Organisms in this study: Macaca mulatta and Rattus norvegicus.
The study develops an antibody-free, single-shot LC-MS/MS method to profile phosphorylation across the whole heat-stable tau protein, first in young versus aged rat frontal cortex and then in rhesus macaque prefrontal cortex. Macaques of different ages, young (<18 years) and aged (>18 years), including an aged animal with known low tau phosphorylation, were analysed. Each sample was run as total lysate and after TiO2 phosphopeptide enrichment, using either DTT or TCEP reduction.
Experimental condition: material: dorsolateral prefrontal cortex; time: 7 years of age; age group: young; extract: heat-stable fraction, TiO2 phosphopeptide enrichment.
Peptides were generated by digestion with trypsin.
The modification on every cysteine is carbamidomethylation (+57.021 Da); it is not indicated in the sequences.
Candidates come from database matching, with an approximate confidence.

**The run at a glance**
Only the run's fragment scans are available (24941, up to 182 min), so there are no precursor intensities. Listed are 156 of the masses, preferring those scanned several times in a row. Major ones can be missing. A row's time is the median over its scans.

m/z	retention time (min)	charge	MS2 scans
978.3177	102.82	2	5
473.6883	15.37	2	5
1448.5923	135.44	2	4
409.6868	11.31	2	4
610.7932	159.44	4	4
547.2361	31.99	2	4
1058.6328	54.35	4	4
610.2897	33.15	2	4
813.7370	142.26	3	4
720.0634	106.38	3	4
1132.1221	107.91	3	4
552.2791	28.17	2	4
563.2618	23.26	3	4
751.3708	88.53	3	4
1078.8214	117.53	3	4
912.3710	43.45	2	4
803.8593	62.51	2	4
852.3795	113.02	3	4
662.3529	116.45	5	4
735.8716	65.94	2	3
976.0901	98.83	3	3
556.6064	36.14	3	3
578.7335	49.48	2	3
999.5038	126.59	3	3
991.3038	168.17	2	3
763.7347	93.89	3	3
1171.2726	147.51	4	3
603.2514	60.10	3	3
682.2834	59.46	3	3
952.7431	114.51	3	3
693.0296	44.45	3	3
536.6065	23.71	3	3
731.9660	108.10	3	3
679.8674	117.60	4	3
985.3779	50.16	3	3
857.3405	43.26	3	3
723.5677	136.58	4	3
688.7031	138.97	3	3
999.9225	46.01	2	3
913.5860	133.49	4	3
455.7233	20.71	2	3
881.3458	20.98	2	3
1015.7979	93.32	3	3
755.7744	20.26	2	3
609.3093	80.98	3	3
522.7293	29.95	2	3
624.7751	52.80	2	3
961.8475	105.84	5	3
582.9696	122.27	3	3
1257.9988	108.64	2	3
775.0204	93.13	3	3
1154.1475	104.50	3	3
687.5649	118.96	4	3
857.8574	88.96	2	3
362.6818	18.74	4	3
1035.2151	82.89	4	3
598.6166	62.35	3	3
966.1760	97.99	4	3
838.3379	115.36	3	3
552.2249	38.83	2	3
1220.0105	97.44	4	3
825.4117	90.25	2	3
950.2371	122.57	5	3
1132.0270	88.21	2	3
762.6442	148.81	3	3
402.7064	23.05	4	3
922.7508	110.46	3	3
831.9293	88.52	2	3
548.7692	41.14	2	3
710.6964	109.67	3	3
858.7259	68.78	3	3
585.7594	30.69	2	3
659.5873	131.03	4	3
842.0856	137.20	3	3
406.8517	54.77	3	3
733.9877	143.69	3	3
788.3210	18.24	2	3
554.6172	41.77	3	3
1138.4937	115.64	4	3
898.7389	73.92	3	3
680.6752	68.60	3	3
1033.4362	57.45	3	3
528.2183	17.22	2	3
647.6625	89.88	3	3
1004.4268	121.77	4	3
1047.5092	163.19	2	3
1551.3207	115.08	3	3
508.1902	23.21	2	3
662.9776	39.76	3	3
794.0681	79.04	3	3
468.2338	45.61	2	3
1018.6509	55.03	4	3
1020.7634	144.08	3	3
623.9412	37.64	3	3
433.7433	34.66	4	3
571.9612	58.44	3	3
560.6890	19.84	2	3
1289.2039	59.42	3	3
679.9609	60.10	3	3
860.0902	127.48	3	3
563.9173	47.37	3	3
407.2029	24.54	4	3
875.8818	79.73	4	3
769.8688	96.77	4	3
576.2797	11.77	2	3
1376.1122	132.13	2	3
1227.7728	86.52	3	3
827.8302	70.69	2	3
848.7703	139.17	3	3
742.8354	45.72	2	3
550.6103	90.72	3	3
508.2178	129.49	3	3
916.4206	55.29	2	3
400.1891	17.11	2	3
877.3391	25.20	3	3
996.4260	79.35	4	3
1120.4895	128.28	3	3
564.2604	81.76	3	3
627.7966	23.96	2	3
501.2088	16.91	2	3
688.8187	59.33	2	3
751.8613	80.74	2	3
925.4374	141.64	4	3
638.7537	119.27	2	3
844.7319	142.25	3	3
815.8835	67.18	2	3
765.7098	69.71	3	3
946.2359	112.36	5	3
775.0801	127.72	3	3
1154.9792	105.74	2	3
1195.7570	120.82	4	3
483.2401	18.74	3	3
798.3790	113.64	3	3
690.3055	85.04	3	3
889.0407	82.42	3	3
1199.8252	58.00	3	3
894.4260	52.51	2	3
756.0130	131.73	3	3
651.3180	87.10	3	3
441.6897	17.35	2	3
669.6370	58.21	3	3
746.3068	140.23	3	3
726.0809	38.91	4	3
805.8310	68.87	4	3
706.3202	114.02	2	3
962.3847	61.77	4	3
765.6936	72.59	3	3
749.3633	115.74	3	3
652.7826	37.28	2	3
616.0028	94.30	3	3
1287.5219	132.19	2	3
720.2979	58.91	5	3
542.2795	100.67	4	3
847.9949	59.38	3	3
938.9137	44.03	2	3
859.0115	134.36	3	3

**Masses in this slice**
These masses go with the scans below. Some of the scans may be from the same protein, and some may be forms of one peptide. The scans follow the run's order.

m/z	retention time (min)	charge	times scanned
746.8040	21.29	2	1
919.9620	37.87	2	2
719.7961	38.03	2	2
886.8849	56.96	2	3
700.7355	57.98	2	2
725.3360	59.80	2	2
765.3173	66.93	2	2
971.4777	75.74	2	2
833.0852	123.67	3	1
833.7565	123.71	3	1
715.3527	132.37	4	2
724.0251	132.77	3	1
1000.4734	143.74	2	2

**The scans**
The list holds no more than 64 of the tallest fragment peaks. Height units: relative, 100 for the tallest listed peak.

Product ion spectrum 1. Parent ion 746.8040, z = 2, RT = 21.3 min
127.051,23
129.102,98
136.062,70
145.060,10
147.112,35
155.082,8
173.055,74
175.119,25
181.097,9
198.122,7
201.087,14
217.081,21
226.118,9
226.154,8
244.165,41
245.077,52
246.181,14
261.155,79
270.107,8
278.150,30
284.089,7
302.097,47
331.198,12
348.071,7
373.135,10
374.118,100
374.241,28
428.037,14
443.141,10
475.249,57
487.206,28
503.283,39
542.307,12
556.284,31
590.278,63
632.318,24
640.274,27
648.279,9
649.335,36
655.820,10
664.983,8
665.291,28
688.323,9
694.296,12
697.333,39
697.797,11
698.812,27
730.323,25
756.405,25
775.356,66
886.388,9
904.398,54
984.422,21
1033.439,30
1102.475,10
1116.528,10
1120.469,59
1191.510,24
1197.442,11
Likeliest peptide: GDEASEEGQN(deam)GSSPK (prob. 99%)
Protein: Alpha-adducin (ADD1, G7MFT4)
Interpreted peaks:
127.051,23 [?]
129.102,98 [y1-18]
136.062,70 [?]
145.060,10 [a2]
147.112,35 [y1]
155.082,8 [?]
173.055,74 [b2]
175.119,25 [?]
181.097,9 [?]
198.122,7 [?]
201.087,14 [?]
217.081,21 [?]
226.118,9 [?]
226.154,8 [y2-18]
244.165,41 [y2]
245.077,52 [?]
246.181,14 [?]
261.155,79 [?]
270.107,8 [?]
278.150,30 [?]
284.089,7 [b3-18]
302.097,47 [b3]
331.198,12 [y3]
348.071,7 [?]
373.135,10 [b4]
374.118,100 [?]
374.241,28 [?]
428.037,14 [?]
443.141,10 [?]
475.249,57 [y5]
487.206,28 [?]
503.283,39 [?]
542.307,12 [?]
556.284,31 [?]
590.278,63 [y6]
632.318,24 [?]
640.274,27 [?]
648.279,9 [?]
649.335,36 [?]
655.820,10 [?]
664.983,8 [?]
665.291,28 [?]
688.323,9 [?]
694.296,12 [?]
697.333,39 [?]
697.797,11 [?]
698.812,27 [?]
730.323,25 [?]
756.405,25 [?]
775.356,66 [y8]
886.388,9 [y9-18]
904.398,54 [y9]
984.422,21 [?]
1033.439,30 [y10]
1102.475,10 [?]
1116.528,10 [?]
1120.469,59 [y11]
1191.510,24 [y12]
1197.442,11 [?]

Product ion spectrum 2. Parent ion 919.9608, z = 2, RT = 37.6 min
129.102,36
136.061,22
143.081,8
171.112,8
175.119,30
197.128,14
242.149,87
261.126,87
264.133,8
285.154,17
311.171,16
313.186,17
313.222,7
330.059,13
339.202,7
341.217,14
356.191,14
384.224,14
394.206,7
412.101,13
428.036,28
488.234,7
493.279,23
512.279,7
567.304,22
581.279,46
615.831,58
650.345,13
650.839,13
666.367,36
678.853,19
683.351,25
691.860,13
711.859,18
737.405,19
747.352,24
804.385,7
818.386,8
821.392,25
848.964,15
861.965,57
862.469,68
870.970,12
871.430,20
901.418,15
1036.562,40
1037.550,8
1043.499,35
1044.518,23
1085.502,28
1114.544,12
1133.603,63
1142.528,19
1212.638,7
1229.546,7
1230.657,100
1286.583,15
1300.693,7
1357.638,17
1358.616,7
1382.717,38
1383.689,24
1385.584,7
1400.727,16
Likeliest peptide: AAVVTS(ph)PPPTTAPHKER (prob. 98%)
Protein: Alpha-adducin (ADD1, G7MFT4)
Interpreted peaks:
129.102,36 [?]
136.061,22 [?]
143.081,8 [b2]
171.112,8 [?]
175.119,30 [y1]
197.128,14 [?]
242.149,87 [b3]
261.126,87 [?]
264.133,8 [?]
285.154,17 [?]
311.171,16 [?]
313.186,17 [?]
313.222,7 [a4]
330.059,13 [?]
339.202,7 [?]
341.217,14 [b4]
356.191,14 [?]
384.224,14 [?]
394.206,7 [?]
412.101,13 [?]
428.036,28 [?]
488.234,7 [?]
493.279,23 [?]
512.279,7 [?]
567.304,22 [y10(2+)]
581.279,46 [?]
615.831,58 [y11(2+)]
650.345,13 [y12-98(2+)]
650.839,13 [?]
666.367,36 [y5]
678.853,19 [?]
683.351,25 [?]
691.860,13 [?]
711.859,18 [?]
737.405,19 [y6]
747.352,24 [?]
804.385,7 [?]
818.386,8 [?]
821.392,25 [?]
848.964,15 [?]
861.965,57 [?]
862.469,68 [?]
870.970,12 [parent-98(2+)]
871.430,20 [?]
901.418,15 [?]
1036.562,40 [?]
1037.550,8 [?]
1043.499,35 [?]
1044.518,23 [?]
1085.502,28 [?]
1114.544,12 [?]
1133.603,63 [y10]
1142.528,19 [?]
1212.638,7 [y11-18]
1229.546,7 [?]
1230.657,100 [y11]
1286.583,15 [?]
1300.693,7 [?]
1357.638,17 [?]
1358.616,7 [?]
1382.717,38 [?]
1383.689,24 [?]
1385.584,7 [?]
1400.727,16 [y13-98]

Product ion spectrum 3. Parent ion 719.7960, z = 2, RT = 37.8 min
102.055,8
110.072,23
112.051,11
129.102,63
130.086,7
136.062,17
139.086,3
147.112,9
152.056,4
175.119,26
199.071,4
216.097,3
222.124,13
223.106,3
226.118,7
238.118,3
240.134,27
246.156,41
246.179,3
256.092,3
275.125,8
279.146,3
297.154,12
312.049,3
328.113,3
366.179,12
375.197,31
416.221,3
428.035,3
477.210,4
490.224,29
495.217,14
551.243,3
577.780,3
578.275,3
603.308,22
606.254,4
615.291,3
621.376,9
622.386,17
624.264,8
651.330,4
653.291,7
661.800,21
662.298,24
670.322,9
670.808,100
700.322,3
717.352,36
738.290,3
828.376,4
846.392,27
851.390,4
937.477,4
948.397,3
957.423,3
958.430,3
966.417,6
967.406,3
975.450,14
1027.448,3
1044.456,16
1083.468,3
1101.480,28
Likeliest peptide: (pyro)-QKGS(ph)EENLDEAR (prob. 99%)
Protein: Alpha-adducin (ADD1, G7MFT4)
Interpreted peaks:
102.055,8 [immonium E]
110.072,23 [?]
112.051,11 [?]
129.102,63 [?]
130.086,7 [?]
136.062,17 [?]
139.086,3 [?]
147.112,9 [?]
152.056,4 [?]
175.119,26 [y1]
199.071,4 [?]
216.097,3 [?]
222.124,13 [b2-18]
223.106,3 [b2-17]
226.118,7 [?]
238.118,3 [?]
240.134,27 [b2]
246.156,41 [y2]
246.179,3 [?]
256.092,3 [?]
275.125,8 [?]
279.146,3 [b3-18]
297.154,12 [b3]
312.049,3 [?]
328.113,3 [?]
366.179,12 [b4-98]
375.197,31 [y3]
416.221,3 [?]
428.035,3 [?]
477.210,4 [?]
490.224,29 [y4]
495.217,14 [b5-98]
551.243,3 [y10-98(2+)]
577.780,3 [?]
578.275,3 [?]
603.308,22 [y5]
606.254,4 [?]
615.291,3 [y11-98(2+)]
621.376,9 [?]
622.386,17 [?]
624.264,8 [b6-98]
651.330,4 [?]
653.291,7 [?]
661.800,21 [?]
662.298,24 [?]
670.322,9 [?]
670.808,100 [parent-98(2+)]
700.322,3 [y6-17]
717.352,36 [y6]
738.290,3 [?]
828.376,4 [y7-18]
846.392,27 [y7]
851.390,4 [b8-98]
937.477,4 [?]
948.397,3 [?]
957.423,3 [y8-18]
958.430,3 [y8-18 13C]
966.417,6 [b9-98]
967.406,3 [?]
975.450,14 [?]
1027.448,3 [?]
1044.456,16 [y9-98]
1083.468,3 [?]
1101.480,28 [y10-98]

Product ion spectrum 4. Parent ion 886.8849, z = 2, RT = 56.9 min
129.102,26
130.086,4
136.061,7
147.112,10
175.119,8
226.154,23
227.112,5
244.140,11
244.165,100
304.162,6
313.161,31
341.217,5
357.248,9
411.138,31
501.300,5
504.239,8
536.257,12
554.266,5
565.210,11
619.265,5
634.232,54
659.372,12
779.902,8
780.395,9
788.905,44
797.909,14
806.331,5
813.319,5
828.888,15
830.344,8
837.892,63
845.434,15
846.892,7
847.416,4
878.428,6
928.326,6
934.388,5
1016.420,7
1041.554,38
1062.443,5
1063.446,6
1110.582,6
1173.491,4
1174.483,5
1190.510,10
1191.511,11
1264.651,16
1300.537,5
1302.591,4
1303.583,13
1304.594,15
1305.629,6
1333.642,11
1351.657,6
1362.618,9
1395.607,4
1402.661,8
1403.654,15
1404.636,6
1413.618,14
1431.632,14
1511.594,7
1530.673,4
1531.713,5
Likeliest peptide: SRS(ph)PGS(ph)PVGEGTGSLPK (prob. 95%)
Protein: Alpha-adducin (ADD1, G7MFT4)
Interpreted peaks:
129.102,26 [y1-18]
130.086,4 [y1-17]
136.061,7 [?]
147.112,10 [y1]
175.119,8 [?]
226.154,23 [y2-18]
227.112,5 [b2-17]
244.140,11 [b2]
244.165,100 [y2]
304.162,6 [?]
313.161,31 [b3-98]
341.217,5 [?]
357.248,9 [y3]
411.138,31 [b3]
501.300,5 [y5]
504.239,8 [?]
536.257,12 [?]
554.266,5 [?]
565.210,11 [b5]
619.265,5 [?]
634.232,54 [b6-98]
659.372,12 [y7]
779.902,8 [?]
780.395,9 [?]
788.905,44 [?]
797.909,14 [?]
806.331,5 [?]
813.319,5 [?]
828.888,15 [?]
830.344,8 [?]
837.892,63 [parent-98(2+)]
845.434,15 [y9]
846.892,7 [?]
847.416,4 [?]
878.428,6 [?]
928.326,6 [b8]
934.388,5 [?]
1016.420,7 [b10-98]
1041.554,38 [y11]
1062.443,5 [?]
1063.446,6 [?]
1110.582,6 [y12-98]
1173.491,4 [?]
1174.483,5 [b12-98]
1190.510,10 [?]
1191.511,11 [?]
1264.651,16 [y14-98]
1300.537,5 [?]
1302.591,4 [?]
1303.583,13 [?]
1304.594,15 [?]
1305.629,6 [?]
1333.642,11 [?]
1351.657,6 [?]
1362.618,9 [y14]
1395.607,4 [?]
1402.661,8 [?]
1403.654,15 [?]
1404.636,6 [?]
1413.618,14 [?]
1431.632,14 [b15-98]
1511.594,7 [b15-18]
1530.673,4 [?]
1531.713,5 [?]

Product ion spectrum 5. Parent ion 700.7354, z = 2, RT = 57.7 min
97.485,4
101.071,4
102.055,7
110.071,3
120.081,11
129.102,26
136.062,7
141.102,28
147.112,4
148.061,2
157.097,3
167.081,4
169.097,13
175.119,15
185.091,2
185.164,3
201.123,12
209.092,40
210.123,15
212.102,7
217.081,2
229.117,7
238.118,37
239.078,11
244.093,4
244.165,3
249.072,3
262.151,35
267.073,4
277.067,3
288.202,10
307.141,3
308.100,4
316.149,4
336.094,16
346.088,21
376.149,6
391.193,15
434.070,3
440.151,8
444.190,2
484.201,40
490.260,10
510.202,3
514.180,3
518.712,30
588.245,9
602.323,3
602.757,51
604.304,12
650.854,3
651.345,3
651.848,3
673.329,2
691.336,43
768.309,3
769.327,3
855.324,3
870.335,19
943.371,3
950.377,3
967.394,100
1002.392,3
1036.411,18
Likeliest peptide: unknown

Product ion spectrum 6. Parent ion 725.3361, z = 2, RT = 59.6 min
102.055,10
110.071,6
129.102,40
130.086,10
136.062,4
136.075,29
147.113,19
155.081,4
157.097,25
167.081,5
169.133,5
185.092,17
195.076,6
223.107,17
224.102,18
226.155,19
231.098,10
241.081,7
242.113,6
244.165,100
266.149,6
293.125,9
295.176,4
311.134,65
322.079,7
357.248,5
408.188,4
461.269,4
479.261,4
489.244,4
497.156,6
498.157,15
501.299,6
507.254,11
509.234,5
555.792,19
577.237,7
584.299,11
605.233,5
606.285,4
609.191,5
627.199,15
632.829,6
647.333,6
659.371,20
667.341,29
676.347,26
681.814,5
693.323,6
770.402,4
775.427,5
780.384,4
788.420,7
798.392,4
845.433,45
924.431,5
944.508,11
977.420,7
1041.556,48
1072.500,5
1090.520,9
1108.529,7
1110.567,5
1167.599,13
Relative to scan 4, the neutral mass is about 323.10 Da lighter. Shared peaks include scan 4's y1, y2, y3, y5, y7, y9 and y11. Moved by the same mass: that scan's b5 to 242.113 (b3 here), b8 to 605.233 (b6 here).
Likeliest peptide: SPGS(ph)PVGEGTGSLPK (prob. 99%)
Protein: Alpha-adducin (ADD1, G7MFT4)
Interpreted peaks:
102.055,10 [immonium E]
110.071,6 [?]
129.102,40 [y1-18]
130.086,10 [y1-17]
136.062,4 [?]
136.075,29 [?]
147.113,19 [y1]
155.081,4 [int PG]
157.097,25 [a2]
167.081,5 [b2-18]
169.133,5 [?]
185.092,17 [b2]
195.076,6 [?]
223.107,17 [?]
224.102,18 [b3-18]
226.155,19 [y2-18]
231.098,10 [?]
241.081,7 [?]
242.113,6 [b3]
244.165,100 [y2]
266.149,6 [?]
293.125,9 [?]
295.176,4 [?]
311.134,65 [b4-98]
322.079,7 [int PGS(ph)]
357.248,5 [y3]
408.188,4 [b5-98]
461.269,4 [?]
479.261,4 [?]
489.244,4 [?]
497.156,6 [?]
498.157,15 [?]
501.299,6 [y5]
507.254,11 [b6-98]
509.234,5 [?]
555.792,19 [y12-98(2+)]
577.237,7 [a6]
584.299,11 [y13-98(2+)]
605.233,5 [b6]
606.285,4 [?]
609.191,5 [?]
627.199,15 [?]
632.829,6 [y14-98(2+)]
647.333,6 [?]
659.371,20 [y7]
667.341,29 [?]
676.347,26 [parent-98(2+)]
681.814,5 [y14(2+)]
693.323,6 [b8-98]
770.402,4 [y8-18]
775.427,5 [?]
780.384,4 [?]
788.420,7 [y8]
798.392,4 [?]
845.433,45 [y9]
924.431,5 [?]
944.508,11 [y10]
977.420,7 [?]
1041.556,48 [y11]
1072.500,5 [?]
1090.520,9 [?]
1108.529,7 [b13-98]
1110.567,5 [y12-98]
1167.599,13 [y13-98]

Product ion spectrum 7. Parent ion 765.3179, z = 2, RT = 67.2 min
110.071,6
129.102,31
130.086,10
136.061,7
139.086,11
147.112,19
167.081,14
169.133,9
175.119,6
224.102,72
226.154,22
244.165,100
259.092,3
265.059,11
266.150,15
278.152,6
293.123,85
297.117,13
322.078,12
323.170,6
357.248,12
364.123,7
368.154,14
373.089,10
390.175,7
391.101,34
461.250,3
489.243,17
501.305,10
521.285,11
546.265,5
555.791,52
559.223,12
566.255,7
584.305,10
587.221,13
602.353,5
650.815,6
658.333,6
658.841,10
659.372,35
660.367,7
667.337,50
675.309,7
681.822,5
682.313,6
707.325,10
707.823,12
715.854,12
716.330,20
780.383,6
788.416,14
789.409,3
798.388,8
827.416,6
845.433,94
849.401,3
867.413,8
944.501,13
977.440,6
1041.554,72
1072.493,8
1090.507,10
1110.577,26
Relative to scan 6, this peptide measures about 79.96 Da heavier. Recurring here: that scan's y3, y5, y7, y8, y9, y10, y11 and y14(2+). Moved by the same mass: scan 6's b2 to 265.059, b3 to 322.078.
Likeliest peptide: S(ph)PGS(ph)PVGEGTGSLPK (prob. 99%)
Protein: Alpha-adducin (ADD1, G7MFT4)
Interpreted peaks:
110.071,6 [?]
129.102,31 [y1-18]
130.086,10 [y1-17]
136.061,7 [?]
139.086,11 [?]
147.112,19 [y1]
167.081,14 [b2-98]
169.133,9 [?]
175.119,6 [?]
224.102,72 [b3-98]
226.154,22 [y2-18]
244.165,100 [y2]
259.092,3 [?]
265.059,11 [b2]
266.150,15 [?]
278.152,6 [?]
293.123,85 [?]
297.117,13 [?]
322.078,12 [b3]
323.170,6 [?]
357.248,12 [y3]
364.123,7 [int S(ph)PV]
368.154,14 [?]
373.089,10 [?]
390.175,7 [?]
391.101,34 [b4-98]
461.250,3 [?]
489.243,17 [?]
501.305,10 [y5]
521.285,11 [y11(2+)]
546.265,5 [?]
555.791,52 [y12-98(2+)]
559.223,12 [?]
566.255,7 [?]
584.305,10 [y13-98(2+)]
587.221,13 [b6-98]
602.353,5 [y6]
650.815,6 [?]
658.333,6 [?]
658.841,10 [?]
659.372,35 [y7]
660.367,7 [?]
667.337,50 [?]
675.309,7 [?]
681.822,5 [y14(2+)]
682.313,6 [?]
707.325,10 [?]
707.823,12 [?]
715.854,12 [?]
716.330,20 [parent-98(2+)]
780.383,6 [?]
788.416,14 [y8]
789.409,3 [?]
798.388,8 [?]
827.416,6 [y9-18]
845.433,94 [y9]
849.401,3 [?]
867.413,8 [?]
944.501,13 [y10]
977.440,6 [?]
1041.554,72 [y11]
1072.493,8 [?]
1090.507,10 [?]
1110.577,26 [y12-98]

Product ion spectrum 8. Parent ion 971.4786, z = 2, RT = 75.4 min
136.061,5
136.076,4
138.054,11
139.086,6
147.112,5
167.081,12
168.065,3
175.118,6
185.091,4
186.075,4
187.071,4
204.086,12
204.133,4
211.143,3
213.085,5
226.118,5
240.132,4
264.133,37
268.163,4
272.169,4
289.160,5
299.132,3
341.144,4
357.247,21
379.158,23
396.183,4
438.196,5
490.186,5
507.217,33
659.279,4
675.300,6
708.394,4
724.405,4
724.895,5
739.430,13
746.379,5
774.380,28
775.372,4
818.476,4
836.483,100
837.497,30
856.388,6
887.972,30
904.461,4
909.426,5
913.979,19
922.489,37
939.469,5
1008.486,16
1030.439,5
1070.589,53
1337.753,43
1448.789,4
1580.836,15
Likeliest peptide: S(ph)PPDQPAVPHPPPSTPIK (prob. 99%)
Protein: Alpha-adducin (ADD1, G7MFT4)
Interpreted peaks:
136.061,5 [?]
136.076,4 [?]
138.054,11 [?]
139.086,6 [?]
147.112,5 [y1]
167.081,12 [b2-98]
168.065,3 [?]
175.118,6 [?]
185.091,4 [int PS]
186.075,4 [?]
187.071,4 [?]
204.086,12 [?]
204.133,4 [?]
211.143,3 [int PI]
213.085,5 [int PD]
226.118,5 [int QP]
240.132,4 [?]
264.133,37 [b3-98]
268.163,4 [int PAV]
272.169,4 [?]
289.160,5 [?]
299.132,3 [?]
341.144,4 [int PDQ]
357.247,21 [y3]
379.158,23 [b4-98]
396.183,4 [?]
438.196,5 [int PPDQ]
490.186,5 [?]
507.217,33 [b5-98]
659.279,4 [?]
675.300,6 [b7-98]
708.394,4 [?]
724.405,4 [y14-18(2+)]
724.895,5 [y14-17(2+)]
739.430,13 [y7]
746.379,5 [?]
774.380,28 [b8-98]
775.372,4 [?]
818.476,4 [y8-18]
836.483,100 [y8]
837.497,30 [?]
856.388,6 [?]
887.972,30 [y17(2+)]
904.461,4 [?]
909.426,5 [?]
913.979,19 [?]
922.489,37 [parent-98(2+)]
939.469,5 [?]
1008.486,16 [b10-98]
1030.439,5 [?]
1070.589,53 [y10]
1337.753,43 [y13]
1448.789,4 [y14-17]
1580.836,15 [y15]

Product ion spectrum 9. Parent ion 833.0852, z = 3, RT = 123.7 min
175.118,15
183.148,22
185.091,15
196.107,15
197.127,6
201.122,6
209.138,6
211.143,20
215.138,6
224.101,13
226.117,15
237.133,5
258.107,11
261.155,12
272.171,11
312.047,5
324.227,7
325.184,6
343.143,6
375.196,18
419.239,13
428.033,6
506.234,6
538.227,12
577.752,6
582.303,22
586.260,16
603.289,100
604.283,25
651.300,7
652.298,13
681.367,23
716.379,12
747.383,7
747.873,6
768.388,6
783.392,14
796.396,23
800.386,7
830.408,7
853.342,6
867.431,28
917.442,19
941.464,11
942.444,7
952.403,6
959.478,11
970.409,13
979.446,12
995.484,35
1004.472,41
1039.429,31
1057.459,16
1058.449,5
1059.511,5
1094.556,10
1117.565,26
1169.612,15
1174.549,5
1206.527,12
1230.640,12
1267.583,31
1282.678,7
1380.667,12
Likeliest peptide: KLSNS(ph)SSSVSPLILSSNLPMNNK (prob. 30%); else KLS(ph)NSSSSVSPLILSSNLPMNNK (prob. 25%); else KLSNSS(ph)SSVSPLILSSNLPMNNK (prob. 25%); else KLSNSSS(ph)SVSPLILSSNLPMNNK (prob. 15%)
Too few site-determining ions to place the modification firmly.
Protein: Ashwin (C13H2orf49, F6V435)
Interpreted peaks, taking the likeliest candidate:
175.118,15 [?]
183.148,22 [int PL-28]
185.091,15 [int SP]
196.107,15 [?]
197.127,6 [?]
201.122,6 [int LS]
209.138,6 [?]
211.143,20 [int PL]
215.138,6 [?]
224.101,13 [?]
226.117,15 [?]
237.133,5 [?]
258.107,11 [?]
261.155,12 [y2]
272.171,11 [?]
312.047,5 [?]
324.227,7 [int PLI]
325.184,6 [int NLP]
343.143,6 [int PMN]
375.196,18 [y3]
419.239,13 [?]
428.033,6 [?]
506.234,6 [y4]
538.227,12 [?]
577.752,6 [b11(2+)]
582.303,22 [?]
586.260,16 [y5-17]
603.289,100 [y5]
604.283,25 [?]
651.300,7 [?]
652.298,13 [?]
681.367,23 [?]
716.379,12 [y6]
747.383,7 [b14(2+)]
747.873,6 [?]
768.388,6 [?]
783.392,14 [?]
796.396,23 [?]
800.386,7 [?]
830.408,7 [y7]
853.342,6 [b8-18]
867.431,28 [?]
917.442,19 [y8]
941.464,11 [?]
942.444,7 [?]
952.403,6 [b9-18]
959.478,11 [b10-98]
970.409,13 [b9]
979.446,12 [?]
995.484,35 [?]
1004.472,41 [y9]
1039.429,31 [b10-18]
1057.459,16 [b10]
1058.449,5 [?]
1059.511,5 [?]
1094.556,10 [?]
1117.565,26 [y10]
1169.612,15 [b12-98]
1174.549,5 [?]
1206.527,12 [?]
1230.640,12 [y11]
1267.583,31 [b12]
1282.678,7 [b13-98]
1380.667,12 [b13]

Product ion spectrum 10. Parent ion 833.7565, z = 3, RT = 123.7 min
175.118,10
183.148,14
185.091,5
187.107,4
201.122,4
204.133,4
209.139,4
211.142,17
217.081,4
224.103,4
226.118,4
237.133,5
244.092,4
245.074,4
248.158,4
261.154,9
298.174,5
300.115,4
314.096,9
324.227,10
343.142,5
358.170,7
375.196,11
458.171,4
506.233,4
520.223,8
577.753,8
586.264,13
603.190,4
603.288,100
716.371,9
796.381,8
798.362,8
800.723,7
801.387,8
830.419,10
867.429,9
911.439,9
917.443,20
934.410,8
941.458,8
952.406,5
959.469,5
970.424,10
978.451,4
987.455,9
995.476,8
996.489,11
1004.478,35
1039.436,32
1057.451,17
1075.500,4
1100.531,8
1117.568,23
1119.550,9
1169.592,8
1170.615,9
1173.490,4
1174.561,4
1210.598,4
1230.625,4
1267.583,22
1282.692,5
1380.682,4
Likeliest peptide: KLSNS(ph)SSSVSPLILSSNLPMNNK at M+2 (prob. 25%); else KLSNSSS(ph)SVSPLILSSNLPMNNK at M+2 (prob. 25%); else KLSNSS(ph)SSVSPLILSSNLPMNNK at M+2 (prob. 20%); else KLS(ph)NSSSSVSPLILSSNLPMNNK at M+2 (prob. 20%)
Too few site-determining ions to place the modification firmly.
Protein: Ashwin (C13H2orf49, F6V435)
Interpreted peaks, taking the likeliest candidate:
175.118,10 [?]
183.148,14 [int PL-28]
185.091,5 [int SP]
187.107,4 [int SV]
201.122,4 [int LS]
204.133,4 [?]
209.139,4 [?]
211.142,17 [int PL]
217.081,4 [?]
224.103,4 [?]
226.118,4 [?]
237.133,5 [?]
244.092,4 [?]
245.074,4 [?]
248.158,4 [?]
261.154,9 [y2]
298.174,5 [int SPL]
300.115,4 [?]
314.096,9 [?]
324.227,10 [int PLI]
343.142,5 [int PMN]
358.170,7 [y3-17]
375.196,11 [y3]
458.171,4 [?]
506.233,4 [y4]
520.223,8 [b10-18(2+)]
577.753,8 [b11(2+)]
586.264,13 [y5-17]
603.190,4 [?]
603.288,100 [y5]
716.371,9 [y6]
796.381,8 [?]
798.362,8 [?]
800.723,7 [?]
801.387,8 [?]
830.419,10 [y7]
867.429,9 [?]
911.439,9 [?]
917.443,20 [y8]
934.410,8 [?]
941.458,8 [?]
952.406,5 [b9-18]
959.469,5 [b10-98]
970.424,10 [b9]
978.451,4 [?]
987.455,9 [y9-17]
995.476,8 [?]
996.489,11 [b19(2+)]
1004.478,35 [y9]
1039.436,32 [b10-18]
1057.451,17 [b10]
1075.500,4 [?]
1100.531,8 [y10-17]
1117.568,23 [y10]
1119.550,9 [?]
1169.592,8 [b12-98]
1170.615,9 [?]
1173.490,4 [?]
1174.561,4 [?]
1210.598,4 [?]
1230.625,4 [?]
1267.583,22 [b12]
1282.692,5 [b13-98]
1380.682,4 [b13]

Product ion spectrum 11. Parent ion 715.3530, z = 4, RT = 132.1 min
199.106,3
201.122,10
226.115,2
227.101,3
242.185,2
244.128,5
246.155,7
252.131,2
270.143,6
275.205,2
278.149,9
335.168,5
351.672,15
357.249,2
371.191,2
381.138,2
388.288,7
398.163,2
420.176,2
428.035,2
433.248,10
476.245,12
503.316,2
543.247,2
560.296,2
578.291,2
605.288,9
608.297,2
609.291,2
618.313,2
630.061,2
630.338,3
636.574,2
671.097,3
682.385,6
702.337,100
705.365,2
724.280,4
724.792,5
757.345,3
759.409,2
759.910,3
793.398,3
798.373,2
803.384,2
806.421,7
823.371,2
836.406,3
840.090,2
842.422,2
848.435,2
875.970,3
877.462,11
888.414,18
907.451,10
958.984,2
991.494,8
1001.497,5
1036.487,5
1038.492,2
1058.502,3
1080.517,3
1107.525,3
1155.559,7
Likeliest peptide: SLS(ph)TSGESLYHVLGLDKNATSDDIKK (prob. 45%); else SLSTSGES(ph)LYHVLGLDKNATSDDIKK (prob. 15%); else SLSTS(ph)GESLYHVLGLDKNATSDDIKK (prob. 10%); else SLSTSGESLY(ph)HVLGLDKNATSDDIKK (prob. 5%)
Too few site-determining ions to place the modification firmly.
Protein: DnaJ homolog subfamily C member 5 (Dnajc5, P60905, Rattus norvegicus), if the peptide is right
Interpreted peaks, taking the likeliest candidate:
199.106,3 [?]
201.122,10 [b2]
226.115,2 [?]
227.101,3 [?]
242.185,2 [?]
244.128,5 [?]
246.155,7 [?]
252.131,2 [?]
270.143,6 [b3-98]
275.205,2 [y2]
278.149,9 [?]
335.168,5 [?]
351.672,15 [?]
357.249,2 [?]
371.191,2 [b4-98]
381.138,2 [?]
388.288,7 [y3]
398.163,2 [?]
420.176,2 [?]
428.035,2 [?]
433.248,10 [?]
476.245,12 [?]
503.316,2 [y4]
543.247,2 [?]
560.296,2 [y10(2+)]
578.291,2 [?]
605.288,9 [?]
608.297,2 [?]
609.291,2 [y11-17(2+)]
618.313,2 [?]
630.061,2 [?]
630.338,3 [?]
636.574,2 [?]
671.097,3 [?]
682.385,6 [?]
702.337,100 [?]
705.365,2 [y6]
724.280,4 [?]
724.792,5 [?]
757.345,3 [?]
759.409,2 [y14(2+)]
759.910,3 [y14(2+) 13C]
793.398,3 [?]
798.373,2 [?]
803.384,2 [?]
806.421,7 [y7]
823.371,2 [?]
836.406,3 [?]
840.090,2 [?]
842.422,2 [?]
848.435,2 [?]
875.970,3 [?]
877.462,11 [y8]
888.414,18 [?]
907.451,10 [?]
958.984,2 [y17(2+)]
991.494,8 [y9]
1001.497,5 [?]
1036.487,5 [?]
1038.492,2 [?]
1058.502,3 [?]
1080.517,3 [?]
1107.525,3 [?]
1155.559,7 [?]

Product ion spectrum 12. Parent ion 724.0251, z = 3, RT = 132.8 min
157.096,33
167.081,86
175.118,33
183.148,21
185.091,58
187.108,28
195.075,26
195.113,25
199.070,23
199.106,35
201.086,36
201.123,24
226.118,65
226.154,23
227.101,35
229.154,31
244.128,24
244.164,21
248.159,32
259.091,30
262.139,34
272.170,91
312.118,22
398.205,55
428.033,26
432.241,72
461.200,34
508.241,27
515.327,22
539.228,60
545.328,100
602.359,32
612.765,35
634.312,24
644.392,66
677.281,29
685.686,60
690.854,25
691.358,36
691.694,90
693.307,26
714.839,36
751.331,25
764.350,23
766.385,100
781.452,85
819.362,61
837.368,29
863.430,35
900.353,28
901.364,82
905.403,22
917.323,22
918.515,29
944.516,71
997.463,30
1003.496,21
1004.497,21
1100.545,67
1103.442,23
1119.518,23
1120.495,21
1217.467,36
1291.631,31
Likeliest peptide: QRSLSTSGES(ph)LYHVLGLDK (prob. 25%); else QRSLS(ph)TSGESLYHVLGLDK (prob. 25%); else QRS(ph)LSTSGESLYHVLGLDK (prob. 15%); else QRSLSTS(ph)GESLYHVLGLDK (prob. 15%)
Too few site-determining ions to place the modification firmly.
Protein: DnaJ homolog subfamily C member 5 (Dnajc5, P60905, Rattus norvegicus), if the peptide is right
Interpreted peaks, taking the likeliest candidate:
157.096,33 [?]
167.081,86 [?]
175.118,33 [?]
183.148,21 [?]
185.091,58 [?]
187.108,28 [?]
195.075,26 [?]
195.113,25 [?]
199.070,23 [?]
199.106,35 [?]
201.086,36 [?]
201.123,24 [?]
226.118,65 [?]
226.154,23 [?]
227.101,35 [?]
229.154,31 [?]
244.128,24 [y2-18]
244.164,21 [?]
248.159,32 [?]
259.091,30 [?]
262.139,34 [y2]
272.170,91 [?]
312.118,22 [?]
398.205,55 [?]
428.033,26 [?]
432.241,72 [y4]
461.200,34 [?]
508.241,27 [b10-98(2+)]
515.327,22 [?]
539.228,60 [?]
545.328,100 [y5]
602.359,32 [?]
612.765,35 [?]
634.312,24 [?]
644.392,66 [y6]
677.281,29 [?]
685.686,60 [?]
690.854,25 [?]
691.358,36 [parent-98(3+)]
691.694,90 [?]
693.307,26 [?]
714.839,36 [b13-98(2+)]
751.331,25 [?]
764.350,23 [?]
766.385,100 [?]
781.452,85 [y7]
819.362,61 [?]
837.368,29 [?]
863.430,35 [?]
900.353,28 [?]
901.364,82 [?]
905.403,22 [?]
917.323,22 [?]
918.515,29 [?]
944.516,71 [y8]
997.463,30 [?]
1003.496,21 [?]
1004.497,21 [?]
1100.545,67 [?]
1103.442,23 [?]
1119.518,23 [?]
1120.495,21 [?]
1217.467,36 [?]
1291.631,31 [b12-98]

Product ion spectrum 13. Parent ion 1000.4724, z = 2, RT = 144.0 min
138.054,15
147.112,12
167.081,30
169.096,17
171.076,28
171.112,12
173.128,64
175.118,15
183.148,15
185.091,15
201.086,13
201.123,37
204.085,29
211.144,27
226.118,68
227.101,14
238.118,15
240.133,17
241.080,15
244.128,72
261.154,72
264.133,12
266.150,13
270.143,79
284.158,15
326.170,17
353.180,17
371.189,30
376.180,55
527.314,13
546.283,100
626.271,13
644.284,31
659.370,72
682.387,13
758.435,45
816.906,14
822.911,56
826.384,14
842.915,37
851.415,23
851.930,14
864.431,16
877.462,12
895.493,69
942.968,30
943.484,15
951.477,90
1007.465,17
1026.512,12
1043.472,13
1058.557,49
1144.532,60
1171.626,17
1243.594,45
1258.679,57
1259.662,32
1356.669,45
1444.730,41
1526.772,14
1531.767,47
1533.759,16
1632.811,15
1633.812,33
Likeliest peptide: SLS(ph)TSGESLYHVLGLDKN (prob. 95%)
Protein: DnaJ homolog subfamily C member 5 (Dnajc5, P60905, Rattus norvegicus)
Interpreted peaks:
138.054,15 [?]
147.112,12 [?]
167.081,30 [?]
169.096,17 [?]
171.076,28 [?]
171.112,12 [int LG]
173.128,64 [a2]
175.118,15 [?]
183.148,15 [?]
185.091,15 [?]
201.086,13 [?]
201.123,37 [b2]
204.085,29 [?]
211.144,27 [?]
226.118,68 [?]
227.101,14 [?]
238.118,15 [?]
240.133,17 [?]
241.080,15 [?]
244.128,72 [y2-17]
261.154,72 [y2]
264.133,12 [?]
266.150,13 [?]
270.143,79 [b3-98]
284.158,15 [?]
326.170,17 [?]
353.180,17 [?]
371.189,30 [b4-98]
376.180,55 [y3]
527.314,13 [?]
546.283,100 [y5]
626.271,13 [?]
644.284,31 [b7-98]
659.370,72 [y6]
682.387,13 [?]
758.435,45 [y7]
816.906,14 [y15(2+)]
822.911,56 [?]
826.384,14 [?]
842.915,37 [?]
851.415,23 [y16-98(2+)]
851.930,14 [?]
864.431,16 [?]
877.462,12 [?]
895.493,69 [y8]
942.968,30 [?]
943.484,15 [?]
951.477,90 [parent-98(2+)]
1007.465,17 [b10-98]
1026.512,12 [?]
1043.472,13 [?]
1058.557,49 [y9]
1144.532,60 [b11-98]
1171.626,17 [y10]
1243.594,45 [b12-98]
1258.679,57 [y11]
1259.662,32 [?]
1356.669,45 [b13-98]
1444.730,41 [y13]
1526.772,14 [b15-98]
1531.767,47 [y14]
1533.759,16 [?]
1632.811,15 [y15]
1633.812,33 [?]

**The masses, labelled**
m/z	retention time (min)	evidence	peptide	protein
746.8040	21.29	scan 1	GDEASEEGQN(deam)GSSPK	ADD1
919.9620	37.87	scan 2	AAVVTS(ph)PPPTTAPHKER	ADD1
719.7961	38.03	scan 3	(pyro)-QKGS(ph)EENLDEAR	ADD1
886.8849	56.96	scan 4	SRS(ph)PGS(ph)PVGEGTGSLPK	ADD1
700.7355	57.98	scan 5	unlabelled	-
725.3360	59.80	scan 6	SPGS(ph)PVGEGTGSLPK	ADD1
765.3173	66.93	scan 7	S(ph)PGS(ph)PVGEGTGSLPK	ADD1
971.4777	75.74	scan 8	S(ph)PPDQPAVPHPPPSTPIK	ADD1
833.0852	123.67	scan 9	KLSNS(ph)SSSVSPLILSSNLPMNNK (site uncertain)	C13H2orf49
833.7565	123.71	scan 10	KLSNS(ph)SSSVSPLILSSNLPMNNK at M+2 (site uncertain)	C13H2orf49
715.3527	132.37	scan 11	SLS(ph)TSGESLYHVLGLDKNATSDDIKK (only a guess)	Dnajc5, if the peptide is right
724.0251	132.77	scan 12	QRSLSTSGES(ph)LYHVLGLDK (only a guess)	Dnajc5, if the peptide is right
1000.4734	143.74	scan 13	SLS(ph)TSGESLYHVLGLDKN	Dnajc5

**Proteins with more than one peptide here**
- Scans 1, 2, 3, 4, 6, 7 and 8: 6 peptides of Alpha-adducin (ADD1, G7MFT4). These scans cover residues 7-23, 353-369, 453-467, 614-625 and 631-648 of its 768 residues.